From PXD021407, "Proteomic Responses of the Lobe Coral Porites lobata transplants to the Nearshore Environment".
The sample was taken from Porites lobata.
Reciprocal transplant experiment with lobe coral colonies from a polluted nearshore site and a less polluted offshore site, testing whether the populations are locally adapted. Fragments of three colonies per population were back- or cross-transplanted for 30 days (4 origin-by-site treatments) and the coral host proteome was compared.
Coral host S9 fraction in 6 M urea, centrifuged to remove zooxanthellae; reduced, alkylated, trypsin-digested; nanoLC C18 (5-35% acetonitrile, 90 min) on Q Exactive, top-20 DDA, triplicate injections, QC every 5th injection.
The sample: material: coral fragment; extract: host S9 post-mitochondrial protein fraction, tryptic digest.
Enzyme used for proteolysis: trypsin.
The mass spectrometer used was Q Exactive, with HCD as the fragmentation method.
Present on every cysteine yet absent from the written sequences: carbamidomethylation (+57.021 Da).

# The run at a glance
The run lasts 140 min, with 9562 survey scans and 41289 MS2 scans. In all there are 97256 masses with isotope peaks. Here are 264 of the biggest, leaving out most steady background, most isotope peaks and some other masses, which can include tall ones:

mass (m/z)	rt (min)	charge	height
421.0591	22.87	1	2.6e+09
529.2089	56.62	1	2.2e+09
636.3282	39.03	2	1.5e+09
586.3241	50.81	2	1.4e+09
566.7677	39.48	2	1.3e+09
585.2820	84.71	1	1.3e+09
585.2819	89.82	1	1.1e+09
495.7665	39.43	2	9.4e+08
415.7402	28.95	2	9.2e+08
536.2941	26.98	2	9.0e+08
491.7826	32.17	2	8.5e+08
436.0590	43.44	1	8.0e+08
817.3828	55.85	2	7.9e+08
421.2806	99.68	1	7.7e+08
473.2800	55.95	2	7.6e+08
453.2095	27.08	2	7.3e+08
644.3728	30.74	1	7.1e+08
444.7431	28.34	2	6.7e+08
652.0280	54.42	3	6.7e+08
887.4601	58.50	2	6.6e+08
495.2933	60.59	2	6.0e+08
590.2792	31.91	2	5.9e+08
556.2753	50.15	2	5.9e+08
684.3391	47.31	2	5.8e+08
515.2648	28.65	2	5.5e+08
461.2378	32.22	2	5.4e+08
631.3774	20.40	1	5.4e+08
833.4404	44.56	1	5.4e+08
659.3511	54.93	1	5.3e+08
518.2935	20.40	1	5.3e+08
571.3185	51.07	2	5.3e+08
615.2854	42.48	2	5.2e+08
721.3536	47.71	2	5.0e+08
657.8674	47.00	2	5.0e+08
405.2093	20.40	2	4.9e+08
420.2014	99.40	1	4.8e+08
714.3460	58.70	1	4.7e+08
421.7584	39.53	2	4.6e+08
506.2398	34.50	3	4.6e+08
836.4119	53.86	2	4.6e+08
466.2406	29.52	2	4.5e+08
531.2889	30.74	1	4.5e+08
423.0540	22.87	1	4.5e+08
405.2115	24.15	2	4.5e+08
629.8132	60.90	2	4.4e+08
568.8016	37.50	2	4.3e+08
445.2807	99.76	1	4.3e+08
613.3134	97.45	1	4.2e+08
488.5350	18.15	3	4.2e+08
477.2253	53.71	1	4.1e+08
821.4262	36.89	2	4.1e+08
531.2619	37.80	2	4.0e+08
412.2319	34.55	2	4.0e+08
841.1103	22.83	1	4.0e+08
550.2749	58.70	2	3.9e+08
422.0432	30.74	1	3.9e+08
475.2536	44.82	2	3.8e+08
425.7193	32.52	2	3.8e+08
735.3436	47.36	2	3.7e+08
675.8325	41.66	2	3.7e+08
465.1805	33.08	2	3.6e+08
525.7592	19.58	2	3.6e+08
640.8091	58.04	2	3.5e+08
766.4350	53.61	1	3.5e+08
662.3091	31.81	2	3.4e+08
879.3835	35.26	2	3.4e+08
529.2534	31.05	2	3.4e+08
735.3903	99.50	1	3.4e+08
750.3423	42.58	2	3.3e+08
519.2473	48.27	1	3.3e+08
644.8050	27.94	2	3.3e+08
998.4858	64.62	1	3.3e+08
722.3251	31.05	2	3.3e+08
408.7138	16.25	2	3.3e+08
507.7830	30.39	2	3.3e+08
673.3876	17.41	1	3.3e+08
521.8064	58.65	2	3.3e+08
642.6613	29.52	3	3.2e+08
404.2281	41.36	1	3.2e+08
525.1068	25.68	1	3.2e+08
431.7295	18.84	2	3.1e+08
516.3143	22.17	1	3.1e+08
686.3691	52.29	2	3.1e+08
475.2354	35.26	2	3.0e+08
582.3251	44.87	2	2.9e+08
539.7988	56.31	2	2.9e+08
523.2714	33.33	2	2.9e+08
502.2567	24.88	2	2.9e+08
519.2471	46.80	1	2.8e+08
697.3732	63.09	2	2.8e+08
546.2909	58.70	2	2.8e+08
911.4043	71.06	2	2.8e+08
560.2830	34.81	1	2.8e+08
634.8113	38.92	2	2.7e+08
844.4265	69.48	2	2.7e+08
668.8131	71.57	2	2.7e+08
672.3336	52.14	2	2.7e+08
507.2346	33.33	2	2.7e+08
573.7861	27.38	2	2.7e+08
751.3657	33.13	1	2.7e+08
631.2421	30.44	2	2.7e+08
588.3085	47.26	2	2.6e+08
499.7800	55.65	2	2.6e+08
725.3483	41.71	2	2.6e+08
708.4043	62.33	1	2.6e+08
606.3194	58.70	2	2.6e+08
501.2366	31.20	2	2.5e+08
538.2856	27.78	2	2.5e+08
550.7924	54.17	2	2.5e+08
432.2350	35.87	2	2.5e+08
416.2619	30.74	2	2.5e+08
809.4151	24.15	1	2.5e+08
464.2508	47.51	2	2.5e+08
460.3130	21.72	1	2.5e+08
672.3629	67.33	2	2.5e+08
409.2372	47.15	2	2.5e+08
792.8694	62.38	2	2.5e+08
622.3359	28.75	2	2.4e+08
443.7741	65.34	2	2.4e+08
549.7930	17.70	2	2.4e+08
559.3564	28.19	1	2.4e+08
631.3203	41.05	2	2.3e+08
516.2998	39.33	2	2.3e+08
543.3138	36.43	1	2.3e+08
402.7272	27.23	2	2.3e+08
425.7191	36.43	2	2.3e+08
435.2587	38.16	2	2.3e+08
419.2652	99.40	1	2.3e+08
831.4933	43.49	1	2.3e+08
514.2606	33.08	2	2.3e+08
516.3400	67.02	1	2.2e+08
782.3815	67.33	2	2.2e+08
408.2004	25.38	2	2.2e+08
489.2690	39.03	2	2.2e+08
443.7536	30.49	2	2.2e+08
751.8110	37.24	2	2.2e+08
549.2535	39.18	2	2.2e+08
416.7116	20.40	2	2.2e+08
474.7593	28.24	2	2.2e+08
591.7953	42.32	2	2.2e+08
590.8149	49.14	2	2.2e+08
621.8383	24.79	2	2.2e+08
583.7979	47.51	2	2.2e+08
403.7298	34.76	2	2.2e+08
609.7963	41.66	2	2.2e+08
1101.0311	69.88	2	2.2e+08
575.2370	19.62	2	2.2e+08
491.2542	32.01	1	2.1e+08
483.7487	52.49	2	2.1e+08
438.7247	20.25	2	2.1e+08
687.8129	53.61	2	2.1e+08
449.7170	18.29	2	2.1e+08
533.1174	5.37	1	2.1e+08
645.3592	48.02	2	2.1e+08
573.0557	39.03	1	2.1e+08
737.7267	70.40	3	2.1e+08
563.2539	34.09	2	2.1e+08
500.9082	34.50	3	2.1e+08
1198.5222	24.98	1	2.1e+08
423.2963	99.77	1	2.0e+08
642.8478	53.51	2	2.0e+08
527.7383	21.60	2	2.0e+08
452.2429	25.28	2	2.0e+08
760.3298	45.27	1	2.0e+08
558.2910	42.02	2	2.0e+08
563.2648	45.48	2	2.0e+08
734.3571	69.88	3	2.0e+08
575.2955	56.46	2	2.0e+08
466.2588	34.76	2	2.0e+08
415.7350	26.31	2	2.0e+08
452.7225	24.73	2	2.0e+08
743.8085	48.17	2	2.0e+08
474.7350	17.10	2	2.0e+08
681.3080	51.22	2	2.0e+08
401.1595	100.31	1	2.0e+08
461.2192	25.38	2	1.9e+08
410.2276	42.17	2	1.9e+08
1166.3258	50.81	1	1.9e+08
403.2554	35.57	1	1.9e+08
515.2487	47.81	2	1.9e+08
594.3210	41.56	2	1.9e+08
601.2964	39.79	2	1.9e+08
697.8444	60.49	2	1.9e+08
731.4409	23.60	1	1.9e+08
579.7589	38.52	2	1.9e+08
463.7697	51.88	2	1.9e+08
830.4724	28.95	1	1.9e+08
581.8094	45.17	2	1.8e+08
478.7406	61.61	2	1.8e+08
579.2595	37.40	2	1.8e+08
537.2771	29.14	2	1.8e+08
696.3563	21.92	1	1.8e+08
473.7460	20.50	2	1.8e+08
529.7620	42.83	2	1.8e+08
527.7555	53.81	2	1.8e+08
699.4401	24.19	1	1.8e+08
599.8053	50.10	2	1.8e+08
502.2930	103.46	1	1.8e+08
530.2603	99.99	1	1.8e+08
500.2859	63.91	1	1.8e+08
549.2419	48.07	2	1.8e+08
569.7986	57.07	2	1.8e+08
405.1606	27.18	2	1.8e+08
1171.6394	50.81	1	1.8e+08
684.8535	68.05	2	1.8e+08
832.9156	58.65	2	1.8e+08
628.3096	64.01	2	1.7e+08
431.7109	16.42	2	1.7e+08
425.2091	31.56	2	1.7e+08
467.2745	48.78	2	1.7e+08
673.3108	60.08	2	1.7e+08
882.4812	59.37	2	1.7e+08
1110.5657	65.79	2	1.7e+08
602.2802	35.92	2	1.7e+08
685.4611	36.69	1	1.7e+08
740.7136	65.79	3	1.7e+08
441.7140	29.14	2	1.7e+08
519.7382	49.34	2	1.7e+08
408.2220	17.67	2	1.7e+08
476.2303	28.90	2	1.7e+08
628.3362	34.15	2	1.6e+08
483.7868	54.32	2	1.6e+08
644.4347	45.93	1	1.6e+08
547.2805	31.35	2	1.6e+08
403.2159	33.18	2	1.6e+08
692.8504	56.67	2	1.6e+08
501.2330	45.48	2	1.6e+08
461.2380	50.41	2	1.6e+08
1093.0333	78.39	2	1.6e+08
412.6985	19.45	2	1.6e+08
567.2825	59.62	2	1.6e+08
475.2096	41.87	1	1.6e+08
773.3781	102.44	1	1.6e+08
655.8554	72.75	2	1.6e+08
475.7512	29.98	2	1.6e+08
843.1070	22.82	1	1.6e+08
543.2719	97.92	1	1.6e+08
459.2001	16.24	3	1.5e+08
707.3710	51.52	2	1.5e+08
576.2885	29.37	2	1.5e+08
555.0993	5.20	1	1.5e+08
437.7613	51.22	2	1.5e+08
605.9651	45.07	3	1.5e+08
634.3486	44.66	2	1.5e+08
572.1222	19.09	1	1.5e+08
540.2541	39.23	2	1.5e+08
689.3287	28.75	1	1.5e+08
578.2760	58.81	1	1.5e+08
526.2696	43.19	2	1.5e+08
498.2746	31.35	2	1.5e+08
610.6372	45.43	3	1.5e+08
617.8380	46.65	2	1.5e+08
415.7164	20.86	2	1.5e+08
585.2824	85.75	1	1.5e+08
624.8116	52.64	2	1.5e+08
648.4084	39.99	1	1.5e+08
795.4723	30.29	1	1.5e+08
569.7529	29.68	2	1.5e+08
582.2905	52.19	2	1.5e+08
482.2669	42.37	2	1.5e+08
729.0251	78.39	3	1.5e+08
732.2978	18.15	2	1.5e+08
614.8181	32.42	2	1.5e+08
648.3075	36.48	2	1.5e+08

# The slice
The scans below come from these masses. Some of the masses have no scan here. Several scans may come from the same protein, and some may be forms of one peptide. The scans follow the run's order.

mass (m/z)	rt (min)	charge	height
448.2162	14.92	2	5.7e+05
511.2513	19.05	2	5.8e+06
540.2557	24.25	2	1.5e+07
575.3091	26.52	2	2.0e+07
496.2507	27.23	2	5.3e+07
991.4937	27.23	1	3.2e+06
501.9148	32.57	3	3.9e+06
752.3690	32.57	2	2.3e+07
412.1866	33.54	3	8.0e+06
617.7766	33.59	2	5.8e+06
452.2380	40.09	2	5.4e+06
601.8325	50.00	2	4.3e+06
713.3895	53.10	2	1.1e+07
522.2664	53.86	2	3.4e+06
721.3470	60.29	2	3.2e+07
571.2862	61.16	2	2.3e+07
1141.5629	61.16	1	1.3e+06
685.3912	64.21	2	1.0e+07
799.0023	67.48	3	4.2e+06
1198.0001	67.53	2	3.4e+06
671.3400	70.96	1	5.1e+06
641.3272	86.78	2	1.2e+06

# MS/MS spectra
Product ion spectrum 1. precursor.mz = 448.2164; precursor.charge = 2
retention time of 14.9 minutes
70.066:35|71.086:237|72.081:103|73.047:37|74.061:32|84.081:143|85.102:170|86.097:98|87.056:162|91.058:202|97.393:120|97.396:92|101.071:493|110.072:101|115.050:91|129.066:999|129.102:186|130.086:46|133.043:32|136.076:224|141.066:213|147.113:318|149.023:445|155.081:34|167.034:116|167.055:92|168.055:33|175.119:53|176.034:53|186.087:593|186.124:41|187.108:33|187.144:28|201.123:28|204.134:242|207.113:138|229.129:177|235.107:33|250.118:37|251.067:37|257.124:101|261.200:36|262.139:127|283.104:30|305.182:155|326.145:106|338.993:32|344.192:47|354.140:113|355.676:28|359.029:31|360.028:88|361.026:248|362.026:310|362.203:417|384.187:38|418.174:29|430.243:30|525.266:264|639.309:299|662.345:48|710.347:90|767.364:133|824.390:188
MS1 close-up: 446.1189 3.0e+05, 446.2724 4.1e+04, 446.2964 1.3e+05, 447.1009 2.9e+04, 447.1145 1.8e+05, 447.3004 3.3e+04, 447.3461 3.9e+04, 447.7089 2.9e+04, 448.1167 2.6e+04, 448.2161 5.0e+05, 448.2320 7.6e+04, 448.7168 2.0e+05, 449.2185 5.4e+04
Match: AGGANYGTGK
Confidence: high, 99%
Interpreted peaks: 74.061 -> Imm-T, 84.081 -> Imm-K-NH3, 87.056 -> Imm-N, 101.071 -> a2, 115.050 -> internal GG, 129.066 -> b2, 129.102 -> y1-H2O, 130.086 -> y1-NH3, 136.076 -> Imm-Y, 147.113 -> y1, 186.087 -> b3, 186.124 -> y2-H2O, 187.108 -> y2-NH3, 204.134 -> y2, 229.129 -> a4, 257.124 -> b4, 305.182 -> y3, 344.192 -> y4-H2O, 354.140 -> b5-NH3, 355.676 -> y7^2+, 362.203 -> y4, 384.187 -> y8^2+, 525.266 -> y5, 639.309 -> y6, 710.347 -> y7, 767.364 -> y8, 824.390 -> y9

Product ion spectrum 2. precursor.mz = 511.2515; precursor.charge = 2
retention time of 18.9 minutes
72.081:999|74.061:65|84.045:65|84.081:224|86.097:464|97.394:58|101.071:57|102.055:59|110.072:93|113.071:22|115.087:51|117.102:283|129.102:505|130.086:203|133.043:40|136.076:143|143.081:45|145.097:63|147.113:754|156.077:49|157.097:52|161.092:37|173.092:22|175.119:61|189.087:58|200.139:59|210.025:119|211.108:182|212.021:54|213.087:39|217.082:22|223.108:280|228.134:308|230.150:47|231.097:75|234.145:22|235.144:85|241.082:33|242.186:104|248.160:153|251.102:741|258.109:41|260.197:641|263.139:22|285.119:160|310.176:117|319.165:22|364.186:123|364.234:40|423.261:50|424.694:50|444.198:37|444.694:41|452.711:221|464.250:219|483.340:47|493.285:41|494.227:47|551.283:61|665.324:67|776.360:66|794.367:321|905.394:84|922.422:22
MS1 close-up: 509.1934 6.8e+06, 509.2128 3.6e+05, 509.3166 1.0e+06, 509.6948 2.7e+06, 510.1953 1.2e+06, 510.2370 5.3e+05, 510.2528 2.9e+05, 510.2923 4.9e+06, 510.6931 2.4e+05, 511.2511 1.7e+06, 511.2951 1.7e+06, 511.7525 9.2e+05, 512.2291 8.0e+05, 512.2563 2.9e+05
Match: VQENSPGYK
Confidence: high, 99%
Interpreted peaks: 72.081 -> Imm-V, 84.045 -> Imm-E-H2O, 84.081 -> Imm-K-NH3, 101.071 -> Imm-Q, 102.055 -> Imm-E, 129.102 -> y1-H2O, 130.086 -> y1-NH3, 136.076 -> Imm-Y, 147.113 -> y1, 200.139 -> a2, 211.108 -> b2-NH3, 228.134 -> b2, 258.109 -> internal QE, 310.176 -> y2, 452.711 -> y8-H2O^2+, 464.250 -> y4, 551.283 -> y5, 665.324 -> y6, 776.360 -> y7-H2O, 794.367 -> y7, 905.394 -> y8-NH3, 922.422 -> y8

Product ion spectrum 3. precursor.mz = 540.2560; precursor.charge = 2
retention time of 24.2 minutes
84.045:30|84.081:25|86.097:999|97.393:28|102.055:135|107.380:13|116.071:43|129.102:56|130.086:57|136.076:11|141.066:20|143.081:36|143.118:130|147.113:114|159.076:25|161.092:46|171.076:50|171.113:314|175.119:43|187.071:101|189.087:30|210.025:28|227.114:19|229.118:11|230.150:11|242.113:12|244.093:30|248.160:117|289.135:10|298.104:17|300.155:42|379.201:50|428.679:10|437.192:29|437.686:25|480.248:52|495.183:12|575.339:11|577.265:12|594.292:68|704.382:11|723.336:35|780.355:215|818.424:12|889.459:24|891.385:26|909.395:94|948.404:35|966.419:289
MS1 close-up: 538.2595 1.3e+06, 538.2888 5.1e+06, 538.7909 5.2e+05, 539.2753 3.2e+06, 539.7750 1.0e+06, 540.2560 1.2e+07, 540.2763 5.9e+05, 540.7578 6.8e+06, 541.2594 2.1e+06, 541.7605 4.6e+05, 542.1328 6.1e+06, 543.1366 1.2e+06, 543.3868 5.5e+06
Match: LGEGENTMTK
Confidence: high, 99%
Interpreted peaks: 84.045 -> Imm-E-H2O, 84.081 -> Imm-K-NH3, 86.097 -> Imm-L/I, 102.055 -> Imm-E, 129.102 -> y1-H2O, 130.086 -> y1-NH3, 143.118 -> a2, 147.113 -> y1, 159.076 -> internal GE-CO, 171.113 -> b2, 187.071 -> internal GE, 230.150 -> y2-H2O, 244.093 -> internal EN, 248.160 -> y2, 289.135 -> y5-NH3^2+, 300.155 -> b3, 379.201 -> y3, 480.248 -> y4, 577.265 -> y5-NH3, 594.292 -> y5, 723.336 -> y6, 780.355 -> y7, 891.385 -> y8-H2O, 909.395 -> y8, 948.404 -> y9-H2O, 966.419 -> y9

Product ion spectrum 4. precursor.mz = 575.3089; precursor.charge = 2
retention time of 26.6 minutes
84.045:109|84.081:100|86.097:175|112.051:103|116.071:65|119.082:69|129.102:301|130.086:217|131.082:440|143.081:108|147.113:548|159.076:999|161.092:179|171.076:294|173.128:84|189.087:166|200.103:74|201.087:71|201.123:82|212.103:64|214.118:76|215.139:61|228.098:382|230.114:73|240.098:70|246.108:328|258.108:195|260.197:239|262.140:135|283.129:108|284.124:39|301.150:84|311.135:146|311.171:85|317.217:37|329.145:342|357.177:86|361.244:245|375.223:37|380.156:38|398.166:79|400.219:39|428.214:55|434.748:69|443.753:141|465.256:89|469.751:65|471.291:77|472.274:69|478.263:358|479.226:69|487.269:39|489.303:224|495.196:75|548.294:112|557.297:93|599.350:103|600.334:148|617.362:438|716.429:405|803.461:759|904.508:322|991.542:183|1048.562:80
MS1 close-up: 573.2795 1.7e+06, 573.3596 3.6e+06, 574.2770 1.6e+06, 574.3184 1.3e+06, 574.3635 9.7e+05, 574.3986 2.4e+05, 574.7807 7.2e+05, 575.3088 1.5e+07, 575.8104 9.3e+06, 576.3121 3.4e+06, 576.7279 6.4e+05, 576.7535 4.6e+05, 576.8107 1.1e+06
Match: TGSTSVQQTLK
Confidence: high, 99%
Interpreted peaks: 84.045 -> Imm-Q-NH3, 84.081 -> Imm-K-NH3, 86.097 -> Imm-L/I, 129.102 -> y1-H2O, 130.086 -> y1-NH3, 131.082 -> a2, 147.113 -> y1, 159.076 -> b2, 161.092 -> internal ST-CO, 171.076 -> internal ST-H2O, 189.087 -> internal ST, 212.103 -> internal QT-H2O, 215.139 -> internal TL, 228.098 -> b3-H2O, 230.114 -> internal QT, 246.108 -> b3, 260.197 -> y2, 329.145 -> b4-H2O, 361.244 -> y3, 443.753 -> y8-H2O^2+, 471.291 -> y4-H2O, 472.274 -> y4-NH3, 487.269 -> y9-H2O^2+, 489.303 -> y4, 599.350 -> y5-H2O, 600.334 -> y5-NH3, 617.362 -> y5, 716.429 -> y6, 803.461 -> y7, 904.508 -> y8, 991.542 -> y9, 1048.562 -> y10

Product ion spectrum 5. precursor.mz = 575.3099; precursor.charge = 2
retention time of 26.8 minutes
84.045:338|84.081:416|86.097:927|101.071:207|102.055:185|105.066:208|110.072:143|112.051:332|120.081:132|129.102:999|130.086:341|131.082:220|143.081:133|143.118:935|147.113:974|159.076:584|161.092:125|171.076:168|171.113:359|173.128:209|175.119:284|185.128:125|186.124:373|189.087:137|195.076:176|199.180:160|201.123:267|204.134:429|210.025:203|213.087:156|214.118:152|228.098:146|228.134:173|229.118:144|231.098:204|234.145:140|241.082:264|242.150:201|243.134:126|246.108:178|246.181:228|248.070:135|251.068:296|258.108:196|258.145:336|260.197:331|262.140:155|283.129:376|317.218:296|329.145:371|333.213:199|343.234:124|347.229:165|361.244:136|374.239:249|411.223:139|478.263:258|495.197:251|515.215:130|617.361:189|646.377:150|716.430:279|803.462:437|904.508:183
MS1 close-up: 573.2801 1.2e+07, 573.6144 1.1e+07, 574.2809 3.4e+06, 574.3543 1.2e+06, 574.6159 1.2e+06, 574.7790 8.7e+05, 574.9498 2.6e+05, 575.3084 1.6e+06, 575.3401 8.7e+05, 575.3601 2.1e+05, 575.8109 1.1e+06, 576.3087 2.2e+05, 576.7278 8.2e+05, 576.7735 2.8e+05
The same precursor as scan 4 and at about the same time. Recurring here: that scan's b3, y1, y2, y3, y5, y6, y7 and y8.
Match: TGSTSVQQTLK
Confidence: high, 99%
Interpreted peaks: 84.045 -> Imm-Q-NH3, 84.081 -> Imm-K-NH3, 86.097 -> Imm-L/I, 101.071 -> Imm-Q, 129.102 -> y1-H2O, 130.086 -> y1-NH3, 131.082 -> a2, 147.113 -> y1, 159.076 -> b2, 228.098 -> b3-H2O, 246.108 -> b3, 260.197 -> y2, 329.145 -> b4-H2O, 343.234 -> y3-H2O, 361.244 -> y3, 617.361 -> y5, 716.430 -> y6, 803.462 -> y7, 904.508 -> y8

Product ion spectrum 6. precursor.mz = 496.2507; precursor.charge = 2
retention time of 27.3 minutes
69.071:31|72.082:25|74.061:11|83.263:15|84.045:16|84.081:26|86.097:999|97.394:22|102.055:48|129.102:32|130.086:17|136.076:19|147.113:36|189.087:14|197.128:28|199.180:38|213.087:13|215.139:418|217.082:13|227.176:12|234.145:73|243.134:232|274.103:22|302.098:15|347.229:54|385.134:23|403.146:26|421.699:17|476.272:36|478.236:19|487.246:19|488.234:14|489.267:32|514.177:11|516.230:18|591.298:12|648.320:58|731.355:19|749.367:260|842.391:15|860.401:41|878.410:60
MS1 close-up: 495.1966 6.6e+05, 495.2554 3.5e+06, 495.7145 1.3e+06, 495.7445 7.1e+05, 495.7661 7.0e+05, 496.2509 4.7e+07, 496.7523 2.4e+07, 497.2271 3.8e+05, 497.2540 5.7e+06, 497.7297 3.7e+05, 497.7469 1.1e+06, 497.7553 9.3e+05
Match: IETGDELSK
Confidence: high, 99%
Interpreted peaks: 74.061 -> Imm-T, 84.045 -> Imm-E-H2O, 84.081 -> Imm-K-NH3, 86.097 -> Imm-L/I, 102.055 -> Imm-E, 129.102 -> y1-H2O, 130.086 -> y1-NH3, 147.113 -> y1, 215.139 -> a2, 234.145 -> y2, 243.134 -> b2, 274.103 -> internal TGD, 302.098 -> internal GDE, 347.229 -> y3, 403.146 -> internal ETGD, 476.272 -> y4, 487.246 -> precursor-H2O^2+, 488.234 -> a5, 516.230 -> b5, 591.298 -> y5, 648.320 -> y6, 731.355 -> y7-H2O, 749.367 -> y7, 860.401 -> y8-H2O, 878.410 -> y8

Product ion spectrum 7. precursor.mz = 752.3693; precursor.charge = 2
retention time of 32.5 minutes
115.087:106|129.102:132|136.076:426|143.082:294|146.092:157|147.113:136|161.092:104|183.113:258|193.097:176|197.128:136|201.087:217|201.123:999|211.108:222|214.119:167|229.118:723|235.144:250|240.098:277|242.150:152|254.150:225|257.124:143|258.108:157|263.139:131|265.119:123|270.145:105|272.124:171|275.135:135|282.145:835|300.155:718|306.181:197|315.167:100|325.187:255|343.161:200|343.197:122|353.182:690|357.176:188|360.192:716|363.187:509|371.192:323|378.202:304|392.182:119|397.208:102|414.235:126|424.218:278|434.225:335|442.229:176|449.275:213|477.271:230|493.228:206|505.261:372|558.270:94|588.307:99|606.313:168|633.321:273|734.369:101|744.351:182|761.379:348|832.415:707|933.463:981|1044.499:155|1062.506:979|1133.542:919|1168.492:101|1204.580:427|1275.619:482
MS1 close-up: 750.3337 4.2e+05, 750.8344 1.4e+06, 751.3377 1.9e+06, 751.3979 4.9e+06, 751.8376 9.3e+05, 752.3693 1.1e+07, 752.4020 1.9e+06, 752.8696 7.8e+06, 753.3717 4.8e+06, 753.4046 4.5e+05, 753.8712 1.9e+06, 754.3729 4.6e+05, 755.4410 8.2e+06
Match: EVAAAETAQQAASEK
Confidence: high, 99%
Interpreted peaks: 115.087 -> internal AA-CO, 129.102 -> y1-H2O, 143.082 -> internal AA, 147.113 -> y1, 201.087 -> internal AE, 201.123 -> a2, 211.108 -> b2-H2O, 214.119 -> internal AAA, 229.118 -> b2, 242.150 -> internal VAA, 257.124 -> internal QQ, 272.124 -> internal AAE, 282.145 -> b3-H2O, 300.155 -> b3, 343.161 -> internal AAAE, 343.197 -> a4, 353.182 -> b4-H2O, 363.187 -> y3, 371.192 -> b4, 414.235 -> a5, 424.218 -> b5-H2O, 434.225 -> y4, 442.229 -> b5, 505.261 -> y5, 558.270 -> y11-H2O^2+, 633.321 -> y6, 744.351 -> y7-NH3, 761.379 -> y7, 832.415 -> y8, 933.463 -> y9, 1044.499 -> y10-H2O, 1062.506 -> y10, 1133.542 -> y11, 1204.580 -> y12, 1275.619 -> y13

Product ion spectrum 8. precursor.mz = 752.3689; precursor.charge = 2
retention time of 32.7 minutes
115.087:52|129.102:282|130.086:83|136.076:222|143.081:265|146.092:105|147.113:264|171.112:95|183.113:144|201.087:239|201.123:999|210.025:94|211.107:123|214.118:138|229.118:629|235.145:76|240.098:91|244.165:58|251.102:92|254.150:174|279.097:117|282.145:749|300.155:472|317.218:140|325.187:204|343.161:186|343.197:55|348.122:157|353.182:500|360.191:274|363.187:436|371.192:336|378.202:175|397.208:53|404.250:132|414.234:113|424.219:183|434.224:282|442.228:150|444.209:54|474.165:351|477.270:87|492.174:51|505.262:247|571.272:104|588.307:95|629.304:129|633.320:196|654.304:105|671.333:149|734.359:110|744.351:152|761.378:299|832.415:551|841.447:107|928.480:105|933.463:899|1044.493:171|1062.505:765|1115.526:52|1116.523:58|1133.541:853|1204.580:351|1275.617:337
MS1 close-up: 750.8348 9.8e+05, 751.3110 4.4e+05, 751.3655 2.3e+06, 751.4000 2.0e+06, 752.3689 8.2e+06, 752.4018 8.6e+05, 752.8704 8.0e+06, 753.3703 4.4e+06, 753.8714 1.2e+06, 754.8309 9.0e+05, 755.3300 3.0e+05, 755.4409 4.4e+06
Same precursor as scan 7 and at about the same time. Recurring here: scan 7's y6, y7, y8, y9, y10, y11, y12 and y13.
Match: EVAAAETAQQAASEK
Confidence: high, 99%
Interpreted peaks: 115.087 -> internal AA-CO, 129.102 -> y1-H2O, 130.086 -> y1-NH3, 143.081 -> internal AA, 147.113 -> y1, 171.112 -> internal VA, 201.087 -> internal AE, 201.123 -> a2, 211.107 -> b2-H2O, 214.118 -> internal AAA, 229.118 -> b2, 282.145 -> b3-H2O, 300.155 -> b3, 343.161 -> internal AAAE, 343.197 -> a4, 353.182 -> b4-H2O, 363.187 -> y3, 371.192 -> b4, 414.234 -> a5, 424.219 -> b5-H2O, 434.224 -> y4, 442.228 -> b5, 505.262 -> y5, 571.272 -> b6, 629.304 -> y13-H2O^2+, 633.320 -> y6, 654.304 -> b7-H2O, 744.351 -> y7-NH3, 761.378 -> y7, 832.415 -> y8, 933.463 -> y9, 1044.493 -> y10-H2O, 1062.505 -> y10, 1115.526 -> y11-H2O, 1116.523 -> y11-NH3, 1133.541 -> y11, 1204.580 -> y12, 1275.617 -> y13

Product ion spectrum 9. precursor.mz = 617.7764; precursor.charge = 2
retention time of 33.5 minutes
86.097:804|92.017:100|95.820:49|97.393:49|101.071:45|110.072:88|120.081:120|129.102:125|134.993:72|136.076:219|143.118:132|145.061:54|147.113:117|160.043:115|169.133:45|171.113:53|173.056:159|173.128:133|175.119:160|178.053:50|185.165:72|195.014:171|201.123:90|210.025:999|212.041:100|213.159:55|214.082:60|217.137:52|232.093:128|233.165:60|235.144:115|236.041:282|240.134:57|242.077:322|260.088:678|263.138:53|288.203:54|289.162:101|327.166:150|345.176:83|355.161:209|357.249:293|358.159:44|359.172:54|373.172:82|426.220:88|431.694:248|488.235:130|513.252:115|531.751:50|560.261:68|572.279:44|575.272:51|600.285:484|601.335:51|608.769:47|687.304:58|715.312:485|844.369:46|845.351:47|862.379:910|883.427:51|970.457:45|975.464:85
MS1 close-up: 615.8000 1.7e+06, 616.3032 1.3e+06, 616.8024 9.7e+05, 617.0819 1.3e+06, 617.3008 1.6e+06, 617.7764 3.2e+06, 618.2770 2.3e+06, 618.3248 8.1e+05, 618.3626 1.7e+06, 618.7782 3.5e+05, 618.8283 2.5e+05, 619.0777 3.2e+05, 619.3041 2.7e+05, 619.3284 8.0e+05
Match: DGSIFDSSHNR
Confidence: high, 99%
Interpreted peaks: 86.097 -> Imm-L/I, 110.072 -> Imm-H, 120.081 -> Imm-F, 145.061 -> a2, 173.056 -> b2, 173.128 -> internal SI-CO, 175.119 -> y1, 201.123 -> internal SI, 232.093 -> a3, 242.077 -> b3-H2O, 260.088 -> b3, 289.162 -> y2, 345.176 -> a4, 355.161 -> b4-H2O, 358.159 -> y6^2+, 373.172 -> b4, 426.220 -> y3, 431.694 -> y7^2+, 488.235 -> y8^2+, 513.252 -> y4, 531.751 -> y9^2+, 560.261 -> y10^2+, 600.285 -> y5, 608.769 -> precursor-H2O^2+, 715.312 -> y6, 844.369 -> y7-H2O, 845.351 -> y7-NH3, 862.379 -> y7, 975.464 -> y8

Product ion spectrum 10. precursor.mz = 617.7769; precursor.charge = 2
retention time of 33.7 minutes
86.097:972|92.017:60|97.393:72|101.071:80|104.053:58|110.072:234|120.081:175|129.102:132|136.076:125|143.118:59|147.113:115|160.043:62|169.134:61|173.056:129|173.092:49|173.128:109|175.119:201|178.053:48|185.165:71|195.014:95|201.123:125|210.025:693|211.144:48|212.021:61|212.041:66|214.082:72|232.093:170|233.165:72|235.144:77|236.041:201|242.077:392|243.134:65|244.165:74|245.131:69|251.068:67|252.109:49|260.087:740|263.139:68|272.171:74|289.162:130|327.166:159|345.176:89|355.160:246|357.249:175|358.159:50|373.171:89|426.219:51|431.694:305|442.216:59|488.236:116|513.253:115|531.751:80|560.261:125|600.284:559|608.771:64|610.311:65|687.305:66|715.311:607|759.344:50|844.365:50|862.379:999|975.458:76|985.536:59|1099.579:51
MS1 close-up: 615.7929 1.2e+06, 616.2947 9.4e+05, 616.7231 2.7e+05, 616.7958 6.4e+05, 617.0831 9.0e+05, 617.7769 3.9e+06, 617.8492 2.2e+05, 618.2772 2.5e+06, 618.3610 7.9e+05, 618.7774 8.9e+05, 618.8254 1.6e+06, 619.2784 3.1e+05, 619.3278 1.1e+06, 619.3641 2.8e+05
Same precursor as scan 9 and at about the same time. Shared peaks include that scan's y6, y6^2+, y7, y7^2+, y8, y8^2+, y9^2+ and y10^2+.
Match: DGSIFDSSHNR
Confidence: high, 99%
Interpreted peaks: 86.097 -> Imm-L/I, 110.072 -> Imm-H, 120.081 -> Imm-F, 173.056 -> b2, 173.128 -> internal SI-CO, 175.119 -> y1, 201.123 -> internal SI, 232.093 -> a3, 242.077 -> b3-H2O, 252.109 -> internal HN, 260.087 -> b3, 289.162 -> y2, 345.176 -> a4, 355.160 -> b4-H2O, 358.159 -> y6^2+, 373.171 -> b4, 426.219 -> y3, 431.694 -> y7^2+, 488.236 -> y8^2+, 513.253 -> y4, 531.751 -> y9^2+, 560.261 -> y10^2+, 600.284 -> y5, 608.771 -> precursor-H2O^2+, 715.311 -> y6, 844.365 -> y7-H2O, 862.379 -> y7, 975.458 -> y8

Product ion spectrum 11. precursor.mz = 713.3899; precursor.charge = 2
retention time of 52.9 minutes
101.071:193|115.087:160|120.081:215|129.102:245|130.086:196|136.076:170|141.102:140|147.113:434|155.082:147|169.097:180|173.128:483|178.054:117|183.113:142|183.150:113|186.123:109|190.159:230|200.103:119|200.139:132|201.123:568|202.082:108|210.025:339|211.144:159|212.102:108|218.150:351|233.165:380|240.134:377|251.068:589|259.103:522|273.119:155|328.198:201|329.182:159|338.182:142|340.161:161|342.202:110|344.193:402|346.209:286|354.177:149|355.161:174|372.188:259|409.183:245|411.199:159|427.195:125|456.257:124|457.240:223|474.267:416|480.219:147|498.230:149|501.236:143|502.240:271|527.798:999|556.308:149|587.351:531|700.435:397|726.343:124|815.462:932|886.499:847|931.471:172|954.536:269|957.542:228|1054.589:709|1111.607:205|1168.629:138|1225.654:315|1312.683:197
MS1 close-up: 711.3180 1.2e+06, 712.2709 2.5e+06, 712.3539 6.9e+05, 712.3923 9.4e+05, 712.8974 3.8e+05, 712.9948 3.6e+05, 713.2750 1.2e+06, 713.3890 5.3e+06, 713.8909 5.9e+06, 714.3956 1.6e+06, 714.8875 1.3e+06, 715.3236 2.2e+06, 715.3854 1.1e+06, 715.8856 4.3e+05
Match: ISGGGPAADILQQAK
Confidence: high, 99%
Interpreted peaks: 101.071 -> Imm-Q, 129.102 -> y1-H2O, 130.086 -> y1-NH3, 141.102 -> internal PA-CO, 147.113 -> y1, 155.082 -> internal GP, 169.097 -> internal PA, 173.128 -> a2, 183.113 -> b2-H2O, 200.103 -> internal QA, 200.139 -> y2-H2O, 201.123 -> b2, 202.082 -> internal SGG, 212.102 -> internal GGP, 218.150 -> y2, 240.134 -> b3-H2O, 259.103 -> internal SGGG, 328.198 -> y3-H2O, 329.182 -> y3-NH3, 342.202 -> internal DIL, 344.193 -> a5, 346.209 -> y3, 354.177 -> b5-H2O, 355.161 -> internal PAAD, 372.188 -> b5, 456.257 -> y4-H2O, 457.240 -> y4-NH3, 474.267 -> y4, 527.798 -> y10^2+, 556.308 -> y11^2+, 587.351 -> y5, 700.435 -> y6, 726.343 -> b9, 815.462 -> y7, 886.499 -> y8, 957.542 -> y9, 1054.589 -> y10, 1111.607 -> y11, 1168.629 -> y12, 1225.654 -> y13, 1312.683 -> y14

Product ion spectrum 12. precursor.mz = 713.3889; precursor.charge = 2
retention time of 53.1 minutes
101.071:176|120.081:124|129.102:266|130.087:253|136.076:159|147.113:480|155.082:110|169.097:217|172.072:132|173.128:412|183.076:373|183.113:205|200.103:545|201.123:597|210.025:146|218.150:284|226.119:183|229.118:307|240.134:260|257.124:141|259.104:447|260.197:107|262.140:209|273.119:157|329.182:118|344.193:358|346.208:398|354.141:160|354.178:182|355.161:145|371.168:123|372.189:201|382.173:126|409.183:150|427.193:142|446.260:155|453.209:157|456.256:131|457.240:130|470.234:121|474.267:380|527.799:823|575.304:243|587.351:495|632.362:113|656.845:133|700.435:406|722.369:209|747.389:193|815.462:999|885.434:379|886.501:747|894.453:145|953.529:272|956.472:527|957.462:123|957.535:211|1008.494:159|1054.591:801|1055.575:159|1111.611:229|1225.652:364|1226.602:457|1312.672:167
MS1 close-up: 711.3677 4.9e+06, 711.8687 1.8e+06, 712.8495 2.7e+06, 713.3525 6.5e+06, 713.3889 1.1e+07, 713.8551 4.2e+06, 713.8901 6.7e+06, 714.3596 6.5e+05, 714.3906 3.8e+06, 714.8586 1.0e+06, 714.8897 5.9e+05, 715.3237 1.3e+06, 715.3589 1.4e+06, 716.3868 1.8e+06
Same precursor as scan 11 and at about the same time. Shared peaks include scan 11's y6, y7, y8, y9, y10, y10^2+, y11 and y13.
Match: ISGGGPAADILQQAK
Confidence: high, 99%
Interpreted peaks: 101.071 -> Imm-Q, 129.102 -> y1-H2O, 130.087 -> y1-NH3, 147.113 -> y1, 155.082 -> internal GP, 169.097 -> internal PA, 172.072 -> internal GGG, 173.128 -> a2, 183.113 -> b2-H2O, 200.103 -> internal QA, 201.123 -> b2, 218.150 -> y2, 226.119 -> internal GPA, 229.118 -> internal DI, 240.134 -> b3-H2O, 257.124 -> internal QQ, 259.104 -> internal SGGG, 329.182 -> y3-NH3, 344.193 -> a5, 346.208 -> y3, 354.178 -> b5-H2O, 355.161 -> internal PAAD, 372.189 -> b5, 456.256 -> y4-H2O, 457.240 -> y4-NH3, 474.267 -> y4, 527.799 -> y10^2+, 587.351 -> y5, 656.845 -> y14^2+, 700.435 -> y6, 815.462 -> y7, 886.501 -> y8, 957.535 -> y9, 1054.591 -> y10, 1111.611 -> y11, 1225.652 -> y13

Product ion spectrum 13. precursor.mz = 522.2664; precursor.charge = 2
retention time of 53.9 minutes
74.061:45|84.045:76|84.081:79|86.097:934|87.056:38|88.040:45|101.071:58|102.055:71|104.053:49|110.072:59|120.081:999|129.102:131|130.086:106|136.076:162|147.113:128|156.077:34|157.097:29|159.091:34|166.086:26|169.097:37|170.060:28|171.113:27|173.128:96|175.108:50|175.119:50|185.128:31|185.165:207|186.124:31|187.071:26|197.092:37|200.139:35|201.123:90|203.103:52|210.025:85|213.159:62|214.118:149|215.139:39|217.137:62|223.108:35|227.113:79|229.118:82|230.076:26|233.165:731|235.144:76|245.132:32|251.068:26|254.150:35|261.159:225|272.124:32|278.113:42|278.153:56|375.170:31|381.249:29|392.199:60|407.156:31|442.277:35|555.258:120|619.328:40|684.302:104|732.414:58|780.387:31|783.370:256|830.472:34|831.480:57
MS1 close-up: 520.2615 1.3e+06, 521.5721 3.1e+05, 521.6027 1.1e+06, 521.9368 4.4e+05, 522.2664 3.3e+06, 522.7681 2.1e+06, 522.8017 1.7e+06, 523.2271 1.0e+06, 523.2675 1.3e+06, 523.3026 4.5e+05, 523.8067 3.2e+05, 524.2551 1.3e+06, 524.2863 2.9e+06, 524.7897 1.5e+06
Match: FLVEYNMK
Confidence: high, 99%
Interpreted peaks: 84.045 -> Imm-E-H2O, 84.081 -> Imm-K-NH3, 86.097 -> Imm-L/I, 87.056 -> Imm-N, 102.055 -> Imm-E, 104.053 -> Imm-M, 120.081 -> Imm-F, 129.102 -> y1-H2O, 130.086 -> y1-NH3, 136.076 -> Imm-Y, 147.113 -> y1, 185.165 -> internal LV-CO, 201.123 -> internal VE-CO, 213.159 -> internal LV, 229.118 -> internal VE, 233.165 -> a2, 261.159 -> b2, 278.113 -> internal YN, 278.153 -> y2, 375.170 -> y3-NH3, 392.199 -> y3, 407.156 -> internal EYN, 555.258 -> y4, 684.302 -> y5, 783.370 -> y6

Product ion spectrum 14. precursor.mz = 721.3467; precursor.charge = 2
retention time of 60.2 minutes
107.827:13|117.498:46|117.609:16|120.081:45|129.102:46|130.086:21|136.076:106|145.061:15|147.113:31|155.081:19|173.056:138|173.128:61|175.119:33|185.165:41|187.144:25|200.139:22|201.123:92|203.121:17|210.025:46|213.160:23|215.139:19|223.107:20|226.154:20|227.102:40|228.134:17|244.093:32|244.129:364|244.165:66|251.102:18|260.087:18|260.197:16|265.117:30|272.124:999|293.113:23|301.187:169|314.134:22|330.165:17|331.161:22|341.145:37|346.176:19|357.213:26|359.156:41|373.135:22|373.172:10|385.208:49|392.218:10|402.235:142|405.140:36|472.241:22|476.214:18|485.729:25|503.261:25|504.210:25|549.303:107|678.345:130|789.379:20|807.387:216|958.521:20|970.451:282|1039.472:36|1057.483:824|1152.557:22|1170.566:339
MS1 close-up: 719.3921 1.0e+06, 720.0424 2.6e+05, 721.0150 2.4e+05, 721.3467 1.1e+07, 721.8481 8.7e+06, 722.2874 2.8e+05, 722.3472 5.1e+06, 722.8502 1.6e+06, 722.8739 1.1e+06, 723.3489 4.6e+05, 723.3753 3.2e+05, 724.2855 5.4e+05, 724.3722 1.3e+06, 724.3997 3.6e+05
Match: DGVISYEEFTGPK
Confidence: high, 99%
Interpreted peaks: 120.081 -> Imm-F, 129.102 -> y1-H2O, 130.086 -> y1-NH3, 136.076 -> Imm-Y, 145.061 -> a2, 147.113 -> y1, 155.081 -> internal GP, 173.056 -> b2, 173.128 -> internal IS-CO, 185.165 -> internal VI-CO, 201.123 -> internal IS, 213.160 -> internal VI, 223.107 -> internal SY-CO, 226.154 -> y2-H2O, 244.129 -> a3, 244.165 -> y2, 251.102 -> internal SY, 265.117 -> internal YE-CO, 272.124 -> b3, 293.113 -> internal YE, 301.187 -> y3, 331.161 -> y6-NH3^2+, 357.213 -> a4, 385.208 -> b4, 402.235 -> y4, 472.241 -> b5, 485.729 -> y8^2+, 549.303 -> y5, 678.345 -> y6, 789.379 -> y7-H2O, 807.387 -> y7, 970.451 -> y8, 1039.472 -> y9-H2O, 1057.483 -> y9, 1152.557 -> y10-H2O, 1170.566 -> y10

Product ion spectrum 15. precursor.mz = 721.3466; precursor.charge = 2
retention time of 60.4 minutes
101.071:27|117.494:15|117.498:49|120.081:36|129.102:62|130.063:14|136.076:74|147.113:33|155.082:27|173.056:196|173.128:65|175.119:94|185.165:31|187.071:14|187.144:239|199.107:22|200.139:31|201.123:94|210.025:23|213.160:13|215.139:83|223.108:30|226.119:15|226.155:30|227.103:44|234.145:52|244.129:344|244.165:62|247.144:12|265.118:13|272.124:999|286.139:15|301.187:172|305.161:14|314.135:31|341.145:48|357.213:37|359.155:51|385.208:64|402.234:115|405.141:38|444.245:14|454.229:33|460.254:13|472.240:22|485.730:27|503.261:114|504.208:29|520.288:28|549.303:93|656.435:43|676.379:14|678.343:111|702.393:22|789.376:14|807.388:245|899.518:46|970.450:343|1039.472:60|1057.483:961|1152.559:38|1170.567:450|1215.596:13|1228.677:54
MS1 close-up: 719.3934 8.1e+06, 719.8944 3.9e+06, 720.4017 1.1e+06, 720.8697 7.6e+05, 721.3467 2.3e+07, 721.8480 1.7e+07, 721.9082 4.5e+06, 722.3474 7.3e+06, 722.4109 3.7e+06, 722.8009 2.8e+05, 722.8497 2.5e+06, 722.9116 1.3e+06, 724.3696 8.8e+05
Same precursor as scan 14 and at about the same time. Shared peaks include that scan's y4, y5, y6, y7, y8, y8^2+, y9 and y10.
Match: DGVISYEEFTGPK
Confidence: high, 99%
Interpreted peaks: 120.081 -> Imm-F, 129.102 -> y1-H2O, 136.076 -> Imm-Y, 147.113 -> y1, 155.082 -> internal GP, 173.056 -> b2, 173.128 -> internal IS-CO, 185.165 -> internal VI-CO, 201.123 -> internal IS, 213.160 -> internal VI, 226.155 -> y2-H2O, 244.129 -> a3, 244.165 -> y2, 272.124 -> b3, 301.187 -> y3, 357.213 -> a4, 385.208 -> b4, 402.234 -> y4, 444.245 -> a5, 454.229 -> b5-H2O, 472.240 -> b5, 485.730 -> y8^2+, 549.303 -> y5, 678.343 -> y6, 789.376 -> y7-H2O, 807.388 -> y7, 970.450 -> y8, 1039.472 -> y9-H2O, 1057.483 -> y9, 1152.559 -> y10-H2O, 1170.567 -> y10

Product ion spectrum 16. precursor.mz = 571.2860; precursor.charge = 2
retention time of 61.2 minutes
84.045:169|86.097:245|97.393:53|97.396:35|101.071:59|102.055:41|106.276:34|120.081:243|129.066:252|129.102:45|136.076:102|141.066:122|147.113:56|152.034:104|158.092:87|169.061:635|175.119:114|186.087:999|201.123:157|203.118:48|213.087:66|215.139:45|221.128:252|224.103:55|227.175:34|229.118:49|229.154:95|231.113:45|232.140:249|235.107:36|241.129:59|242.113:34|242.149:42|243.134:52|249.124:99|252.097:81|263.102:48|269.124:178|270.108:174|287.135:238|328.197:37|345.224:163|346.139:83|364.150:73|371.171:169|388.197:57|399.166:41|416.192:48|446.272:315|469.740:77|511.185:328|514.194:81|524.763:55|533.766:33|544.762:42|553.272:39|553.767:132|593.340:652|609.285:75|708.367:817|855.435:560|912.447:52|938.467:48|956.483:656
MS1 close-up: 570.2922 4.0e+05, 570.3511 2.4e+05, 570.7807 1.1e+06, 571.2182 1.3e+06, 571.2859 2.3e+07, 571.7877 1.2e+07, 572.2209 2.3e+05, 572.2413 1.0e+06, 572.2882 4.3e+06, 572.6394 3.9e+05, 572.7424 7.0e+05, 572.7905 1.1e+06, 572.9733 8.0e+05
Match: GQTFDFTLGR
Confidence: high, 99%
Interpreted peaks: 84.045 -> Imm-Q-NH3, 86.097 -> Imm-L/I, 101.071 -> Imm-Q, 120.081 -> Imm-F, 158.092 -> a2, 169.061 -> b2-NH3, 175.119 -> y1, 186.087 -> b2, 215.139 -> internal TL, 221.128 -> internal TF-CO, 231.113 -> internal TF-H2O, 232.140 -> y2, 235.107 -> internal FD-CO, 249.124 -> internal TF, 263.102 -> internal FD, 269.124 -> b3-H2O, 270.108 -> b3-NH3, 287.135 -> b3, 328.197 -> y3-NH3, 345.224 -> y3, 346.139 -> internal TFD-H2O, 364.150 -> internal TFD, 416.192 -> b4-H2O, 446.272 -> y4, 469.740 -> y8-H2O^2+, 533.766 -> y9-H2O^2+, 593.340 -> y5, 708.367 -> y6, 855.435 -> y7, 938.467 -> y8-H2O, 956.483 -> y8

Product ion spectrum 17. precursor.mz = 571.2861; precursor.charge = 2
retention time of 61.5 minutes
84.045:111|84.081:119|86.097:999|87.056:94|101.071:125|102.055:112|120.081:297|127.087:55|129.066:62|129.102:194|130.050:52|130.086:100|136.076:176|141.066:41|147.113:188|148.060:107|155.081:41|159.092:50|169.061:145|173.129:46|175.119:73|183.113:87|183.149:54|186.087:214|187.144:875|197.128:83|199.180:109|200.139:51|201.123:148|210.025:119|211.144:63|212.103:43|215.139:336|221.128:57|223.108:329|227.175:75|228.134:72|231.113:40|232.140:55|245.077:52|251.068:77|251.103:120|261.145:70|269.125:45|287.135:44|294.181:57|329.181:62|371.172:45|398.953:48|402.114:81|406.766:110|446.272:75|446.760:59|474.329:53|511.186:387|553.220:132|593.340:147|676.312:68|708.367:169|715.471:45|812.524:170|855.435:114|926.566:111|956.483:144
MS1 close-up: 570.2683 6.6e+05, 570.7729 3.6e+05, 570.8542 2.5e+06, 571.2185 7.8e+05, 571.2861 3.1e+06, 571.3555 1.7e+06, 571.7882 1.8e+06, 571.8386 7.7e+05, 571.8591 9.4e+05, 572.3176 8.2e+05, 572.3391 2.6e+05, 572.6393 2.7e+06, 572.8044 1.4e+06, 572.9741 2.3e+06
Same precursor as scan 16 and at about the same time. Shared peaks include that scan's b3, y1, y2, y4, y5, y6, y7 and y8.
Match: GQTFDFTLGR
Confidence: high, 99%
Interpreted peaks: 84.045 -> Imm-Q-NH3, 86.097 -> Imm-L/I, 101.071 -> Imm-Q, 120.081 -> Imm-F, 169.061 -> b2-NH3, 175.119 -> y1, 186.087 -> b2, 232.140 -> y2, 269.125 -> b3-H2O, 287.135 -> b3, 446.272 -> y4, 593.340 -> y5, 708.367 -> y6, 855.435 -> y7, 956.483 -> y8

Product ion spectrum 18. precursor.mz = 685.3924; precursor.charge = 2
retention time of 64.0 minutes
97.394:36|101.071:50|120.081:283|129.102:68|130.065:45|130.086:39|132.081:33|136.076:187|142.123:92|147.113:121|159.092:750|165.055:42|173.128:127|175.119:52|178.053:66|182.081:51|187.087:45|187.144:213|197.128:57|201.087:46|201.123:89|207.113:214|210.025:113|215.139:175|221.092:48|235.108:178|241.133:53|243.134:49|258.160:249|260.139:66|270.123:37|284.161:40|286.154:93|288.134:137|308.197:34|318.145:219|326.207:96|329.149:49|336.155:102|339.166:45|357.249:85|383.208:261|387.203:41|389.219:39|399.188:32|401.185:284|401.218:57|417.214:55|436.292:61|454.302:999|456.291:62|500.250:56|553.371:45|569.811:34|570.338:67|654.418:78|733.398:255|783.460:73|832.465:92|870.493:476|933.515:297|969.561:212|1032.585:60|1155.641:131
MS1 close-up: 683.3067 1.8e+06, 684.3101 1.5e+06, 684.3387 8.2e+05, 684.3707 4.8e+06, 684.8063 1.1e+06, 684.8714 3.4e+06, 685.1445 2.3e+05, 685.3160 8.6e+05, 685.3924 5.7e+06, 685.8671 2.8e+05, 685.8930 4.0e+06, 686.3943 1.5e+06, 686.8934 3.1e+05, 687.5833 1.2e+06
Match: ITWVSETVPPLK
Confidence: high, 99%
Interpreted peaks: 129.102 -> y1-H2O, 130.086 -> y1-NH3, 147.113 -> y1, 159.092 -> Imm-W, 173.128 -> internal TV-CO, 187.144 -> a2, 197.128 -> b2-H2O, 201.123 -> internal TV, 215.139 -> b2, 258.160 -> internal WV-CO, 260.139 -> internal TW-CO, 270.123 -> internal TW-H2O, 286.154 -> internal WV, 288.134 -> internal TW, 308.197 -> internal PPL, 357.249 -> y3, 383.208 -> b3-H2O, 387.203 -> internal TWV, 401.218 -> b3, 436.292 -> y4-H2O, 454.302 -> y4, 553.371 -> y5, 569.811 -> y10-NH3^2+, 654.418 -> y6, 783.460 -> y7, 870.493 -> y8, 969.561 -> y9, 1155.641 -> y10

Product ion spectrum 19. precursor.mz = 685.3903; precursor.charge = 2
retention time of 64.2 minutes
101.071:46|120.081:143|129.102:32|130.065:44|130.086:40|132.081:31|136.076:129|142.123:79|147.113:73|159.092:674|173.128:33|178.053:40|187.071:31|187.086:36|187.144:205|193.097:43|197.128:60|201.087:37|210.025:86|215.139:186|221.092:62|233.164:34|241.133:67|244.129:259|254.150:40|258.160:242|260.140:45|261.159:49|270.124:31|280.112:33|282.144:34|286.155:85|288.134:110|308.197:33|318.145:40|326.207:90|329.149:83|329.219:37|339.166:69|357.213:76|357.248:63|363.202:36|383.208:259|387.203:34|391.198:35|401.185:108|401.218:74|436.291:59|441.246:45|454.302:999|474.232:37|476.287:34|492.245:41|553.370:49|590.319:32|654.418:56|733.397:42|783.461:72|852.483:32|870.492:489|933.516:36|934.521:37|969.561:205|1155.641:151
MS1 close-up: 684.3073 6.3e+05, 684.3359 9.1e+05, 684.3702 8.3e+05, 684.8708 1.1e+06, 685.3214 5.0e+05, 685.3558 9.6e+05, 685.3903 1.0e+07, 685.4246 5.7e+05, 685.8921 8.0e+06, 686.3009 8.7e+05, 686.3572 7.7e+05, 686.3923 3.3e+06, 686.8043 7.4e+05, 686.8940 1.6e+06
Same precursor as scan 18 and at about the same time. Shared peaks include that scan's y3, y4, y5, y6, y7, y8, y9 and y10.
Match: ITWVSETVPPLK
Confidence: high, 99%
Interpreted peaks: 129.102 -> y1-H2O, 130.086 -> y1-NH3, 147.113 -> y1, 159.092 -> Imm-W, 187.144 -> a2, 197.128 -> b2-H2O, 215.139 -> b2, 258.160 -> internal WV-CO, 260.140 -> internal TW-CO, 270.124 -> internal TW-H2O, 286.155 -> internal WV, 288.134 -> internal TW, 308.197 -> internal PPL, 357.248 -> y3, 383.208 -> b3-H2O, 387.203 -> internal TWV, 401.218 -> b3, 436.291 -> y4-H2O, 454.302 -> y4, 474.232 -> internal TWVS, 553.370 -> y5, 654.418 -> y6, 783.461 -> y7, 852.483 -> y8-H2O, 870.492 -> y8, 969.561 -> y9, 1155.641 -> y10

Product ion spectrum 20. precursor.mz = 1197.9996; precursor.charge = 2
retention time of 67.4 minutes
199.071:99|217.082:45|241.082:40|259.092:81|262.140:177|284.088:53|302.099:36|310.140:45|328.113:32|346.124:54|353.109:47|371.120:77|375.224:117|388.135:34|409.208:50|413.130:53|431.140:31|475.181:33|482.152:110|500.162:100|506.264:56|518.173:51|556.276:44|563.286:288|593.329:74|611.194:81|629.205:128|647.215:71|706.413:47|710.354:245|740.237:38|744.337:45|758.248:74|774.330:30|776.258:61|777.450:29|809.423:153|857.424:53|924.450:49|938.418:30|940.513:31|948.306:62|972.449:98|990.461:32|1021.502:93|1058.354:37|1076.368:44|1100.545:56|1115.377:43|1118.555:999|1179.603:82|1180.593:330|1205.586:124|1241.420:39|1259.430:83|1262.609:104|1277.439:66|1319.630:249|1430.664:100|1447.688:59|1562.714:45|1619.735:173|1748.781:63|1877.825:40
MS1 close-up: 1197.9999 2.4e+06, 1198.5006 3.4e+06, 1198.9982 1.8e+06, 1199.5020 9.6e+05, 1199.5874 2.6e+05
Match: EGDSEEEGDQGGSPPDVFGMIDK
Confidence: high, 99%
Interpreted peaks: 199.071 -> internal SE-H2O, 217.082 -> internal SE, 241.082 -> internal EE-H2O, 259.092 -> internal EE, 262.140 -> y2, 284.088 -> b3-H2O, 302.099 -> b3, 310.140 -> internal PPD, 328.113 -> internal SEE-H2O, 346.124 -> internal SEE, 371.120 -> b4-H2O, 375.224 -> y3, 388.135 -> internal EEE, 409.208 -> internal PPDV, 431.140 -> internal EEGD, 500.162 -> b5-H2O, 506.264 -> y4, 518.173 -> b5, 556.276 -> internal PPDVF, 563.286 -> y5, 629.205 -> b6-H2O, 647.215 -> b6, 710.354 -> y6, 758.248 -> b7-H2O, 776.258 -> b7, 809.423 -> y7, 924.450 -> y8, 948.306 -> b9, 1021.502 -> y9, 1058.354 -> b10-H2O, 1076.368 -> b10, 1100.545 -> y10-H2O, 1115.377 -> b11-H2O, 1118.555 -> y10, 1205.586 -> y11, 1259.430 -> b13-H2O, 1262.609 -> y12, 1277.439 -> b13, 1319.630 -> y13, 1430.664 -> y14-NH3, 1447.688 -> y14, 1562.714 -> y15, 1619.735 -> y16, 1748.781 -> y17, 1877.825 -> y18

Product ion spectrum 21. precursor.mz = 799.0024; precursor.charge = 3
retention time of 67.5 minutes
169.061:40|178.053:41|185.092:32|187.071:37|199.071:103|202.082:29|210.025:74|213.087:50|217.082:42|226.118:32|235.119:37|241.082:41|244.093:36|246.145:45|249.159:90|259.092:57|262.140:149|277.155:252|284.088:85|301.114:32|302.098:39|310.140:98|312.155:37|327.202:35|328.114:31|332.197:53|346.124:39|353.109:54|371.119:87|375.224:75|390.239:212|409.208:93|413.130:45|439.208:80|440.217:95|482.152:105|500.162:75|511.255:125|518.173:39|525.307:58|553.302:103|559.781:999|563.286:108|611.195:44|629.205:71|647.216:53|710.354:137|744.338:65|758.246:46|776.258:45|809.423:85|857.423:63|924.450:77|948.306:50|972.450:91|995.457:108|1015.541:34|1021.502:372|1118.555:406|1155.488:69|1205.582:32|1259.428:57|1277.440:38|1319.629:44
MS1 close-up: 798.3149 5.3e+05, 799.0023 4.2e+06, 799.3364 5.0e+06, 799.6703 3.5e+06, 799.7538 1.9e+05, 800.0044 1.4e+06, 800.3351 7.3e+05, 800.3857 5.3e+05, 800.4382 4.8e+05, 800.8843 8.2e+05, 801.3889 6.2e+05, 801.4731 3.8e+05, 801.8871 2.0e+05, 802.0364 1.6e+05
The same neutral mass as scan 20, in a different charge state and at about the same time. Recurring here: scan 20's y5, y6, y7, y8, y9, y10, y11 and y13.
Match: EGDSEEEGDQGGSPPDVFGMIDK
Confidence: high, 99%
Interpreted peaks: 169.061 -> b2-H2O, 185.092 -> internal SP, 187.071 -> b2, 199.071 -> internal SE-H2O, 202.082 -> internal GGS, 213.087 -> internal PD, 217.082 -> internal SE, 241.082 -> internal EE-H2O, 244.093 -> internal DQ, 259.092 -> internal EE, 262.140 -> y2, 284.088 -> b3-H2O, 301.114 -> internal GDQ, 302.098 -> b3, 310.140 -> internal PPD, 312.155 -> internal PDV, 328.114 -> internal SEE-H2O, 346.124 -> internal SEE, 371.119 -> b4-H2O, 375.224 -> y3, 409.208 -> internal PPDV, 500.162 -> b5-H2O, 511.255 -> y9^2+, 518.173 -> b5, 559.781 -> y10^2+, 563.286 -> y5, 629.205 -> b6-H2O, 647.216 -> b6, 710.354 -> y6, 758.246 -> b7-H2O, 776.258 -> b7, 809.423 -> y7, 924.450 -> y8, 948.306 -> b9, 1021.502 -> y9, 1118.555 -> y10, 1205.582 -> y11, 1259.428 -> b13-H2O, 1277.440 -> b13, 1319.629 -> y13

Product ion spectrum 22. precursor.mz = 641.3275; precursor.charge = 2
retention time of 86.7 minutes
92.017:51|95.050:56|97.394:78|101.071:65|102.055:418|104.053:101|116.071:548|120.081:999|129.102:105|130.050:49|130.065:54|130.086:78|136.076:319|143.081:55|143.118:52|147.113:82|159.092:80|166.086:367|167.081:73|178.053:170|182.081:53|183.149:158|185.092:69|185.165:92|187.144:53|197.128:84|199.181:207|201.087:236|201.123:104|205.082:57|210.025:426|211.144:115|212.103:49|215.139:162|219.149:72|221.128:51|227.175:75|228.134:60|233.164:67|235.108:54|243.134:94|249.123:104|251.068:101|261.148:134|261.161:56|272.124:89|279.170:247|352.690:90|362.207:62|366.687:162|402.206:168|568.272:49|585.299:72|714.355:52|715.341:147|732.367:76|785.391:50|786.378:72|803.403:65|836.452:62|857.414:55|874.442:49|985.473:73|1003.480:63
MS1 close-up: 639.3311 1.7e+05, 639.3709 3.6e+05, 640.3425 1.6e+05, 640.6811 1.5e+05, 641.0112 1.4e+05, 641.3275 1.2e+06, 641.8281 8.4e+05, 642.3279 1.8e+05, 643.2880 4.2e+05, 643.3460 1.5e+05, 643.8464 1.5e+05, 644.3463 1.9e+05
Match: QTIQNFAAEIF
Confidence: high, 99%
Interpreted peaks: 101.071 -> a1, 102.055 -> Imm-E, 120.081 -> Imm-F, 166.086 -> y1, 212.103 -> b2-H2O, 261.161 -> y2-H2O, 272.124 -> internal AAE, 279.170 -> y2, 568.272 -> b5-NH3, 585.299 -> b5, 714.355 -> b6-H2O, 715.341 -> b6-NH3, 732.367 -> b6, 785.391 -> b7-H2O, 786.378 -> b7-NH3, 803.403 -> b7, 857.414 -> b8-NH3, 874.442 -> b8, 985.473 -> b9-H2O, 1003.480 -> b9

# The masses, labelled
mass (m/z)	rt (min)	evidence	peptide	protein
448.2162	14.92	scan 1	AGGANYGTGK	ADF-H domain-containing protein (A0ABN8NBZ1)
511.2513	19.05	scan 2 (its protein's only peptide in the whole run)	VQENSPGYK	PDZ GRASP-type domain-containing protein (A0ABN8NSV2) (rests on one peptide)
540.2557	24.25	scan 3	LGEGENTMTK	Sorting nexin (A0ABN8R944)
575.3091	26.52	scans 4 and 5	TGSTSVQQTLK	Peptidase S1 domain-containing protein (A0ABN8PQW8)
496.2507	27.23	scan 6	IETGDELSK	ADF-H domain-containing protein (A0ABN8NBZ1)
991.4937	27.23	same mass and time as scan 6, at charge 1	IETGDELSK	ADF-H domain-containing protein (A0ABN8NBZ1)
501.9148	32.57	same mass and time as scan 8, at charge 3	EVAAAETAQQAASEK	Sorting nexin (A0ABN8R944)
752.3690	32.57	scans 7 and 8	EVAAAETAQQAASEK	Sorting nexin (A0ABN8R944)
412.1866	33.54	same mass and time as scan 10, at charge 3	DGSIFDSSHNR	peptidylprolyl isomerase (A0ABN8PA33)
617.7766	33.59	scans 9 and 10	DGSIFDSSHNR	peptidylprolyl isomerase (A0ABN8PA33)
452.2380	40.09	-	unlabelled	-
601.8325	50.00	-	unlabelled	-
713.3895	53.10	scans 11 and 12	ISGGGPAADILQQAK	Peptidase S1 domain-containing protein (A0ABN8PQW8)
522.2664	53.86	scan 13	FLVEYNMK	Sorting nexin (A0ABN8R944)
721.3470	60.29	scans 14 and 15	DGVISYEEFTGPK	peptidylprolyl isomerase (A0ABN8PA33)
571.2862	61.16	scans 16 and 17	GQTFDFTLGR	peptidylprolyl isomerase (A0ABN8PA33)
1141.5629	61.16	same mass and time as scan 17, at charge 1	GQTFDFTLGR	peptidylprolyl isomerase (A0ABN8PA33)
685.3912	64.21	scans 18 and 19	ITWVSETVPPLK	ADF-H domain-containing protein (A0ABN8NBZ1)
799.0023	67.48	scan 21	EGDSEEEGDQGGSPPDVFGMIDK	peptidylprolyl isomerase (A0ABN8PA33)
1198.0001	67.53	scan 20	EGDSEEEGDQGGSPPDVFGMIDK	peptidylprolyl isomerase (A0ABN8PA33)
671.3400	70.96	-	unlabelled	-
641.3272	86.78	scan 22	QTIQNFAAEIF	ADF-H domain-containing protein (A0ABN8NBZ1)

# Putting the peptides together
- Scans 1, 6, 18, 19 and 22: 4 peptides of ADF-H domain-containing protein (PLOB_00004569, A0ABN8NBZ1). These scans cover residues 15-23, 30-41, 54-64 and 83-92 of its 92 residues.
- Scans 3, 7, 8 and 13: 3 peptides of Sorting nexin (PLOB_00015539, A0ABN8R944). These scans cover residues 98-107, 204-211 and 324-338 of its 393 residues.
- Scans 4, 5, 11 and 12: 2 peptides of Peptidase S1 domain-containing protein (PLOB_00046038, A0ABN8PQW8). These scans cover residues 76-86 and 144-158 of its 535 residues.
- Scans 9, 10, 14, 15, 16, 17, 20 and 21: 4 peptides of peptidylprolyl isomerase (PLOB_00037798, A0ABN8PA33). These scans cover residues 57-77, 133-155 and 200-212 of its 216 residues.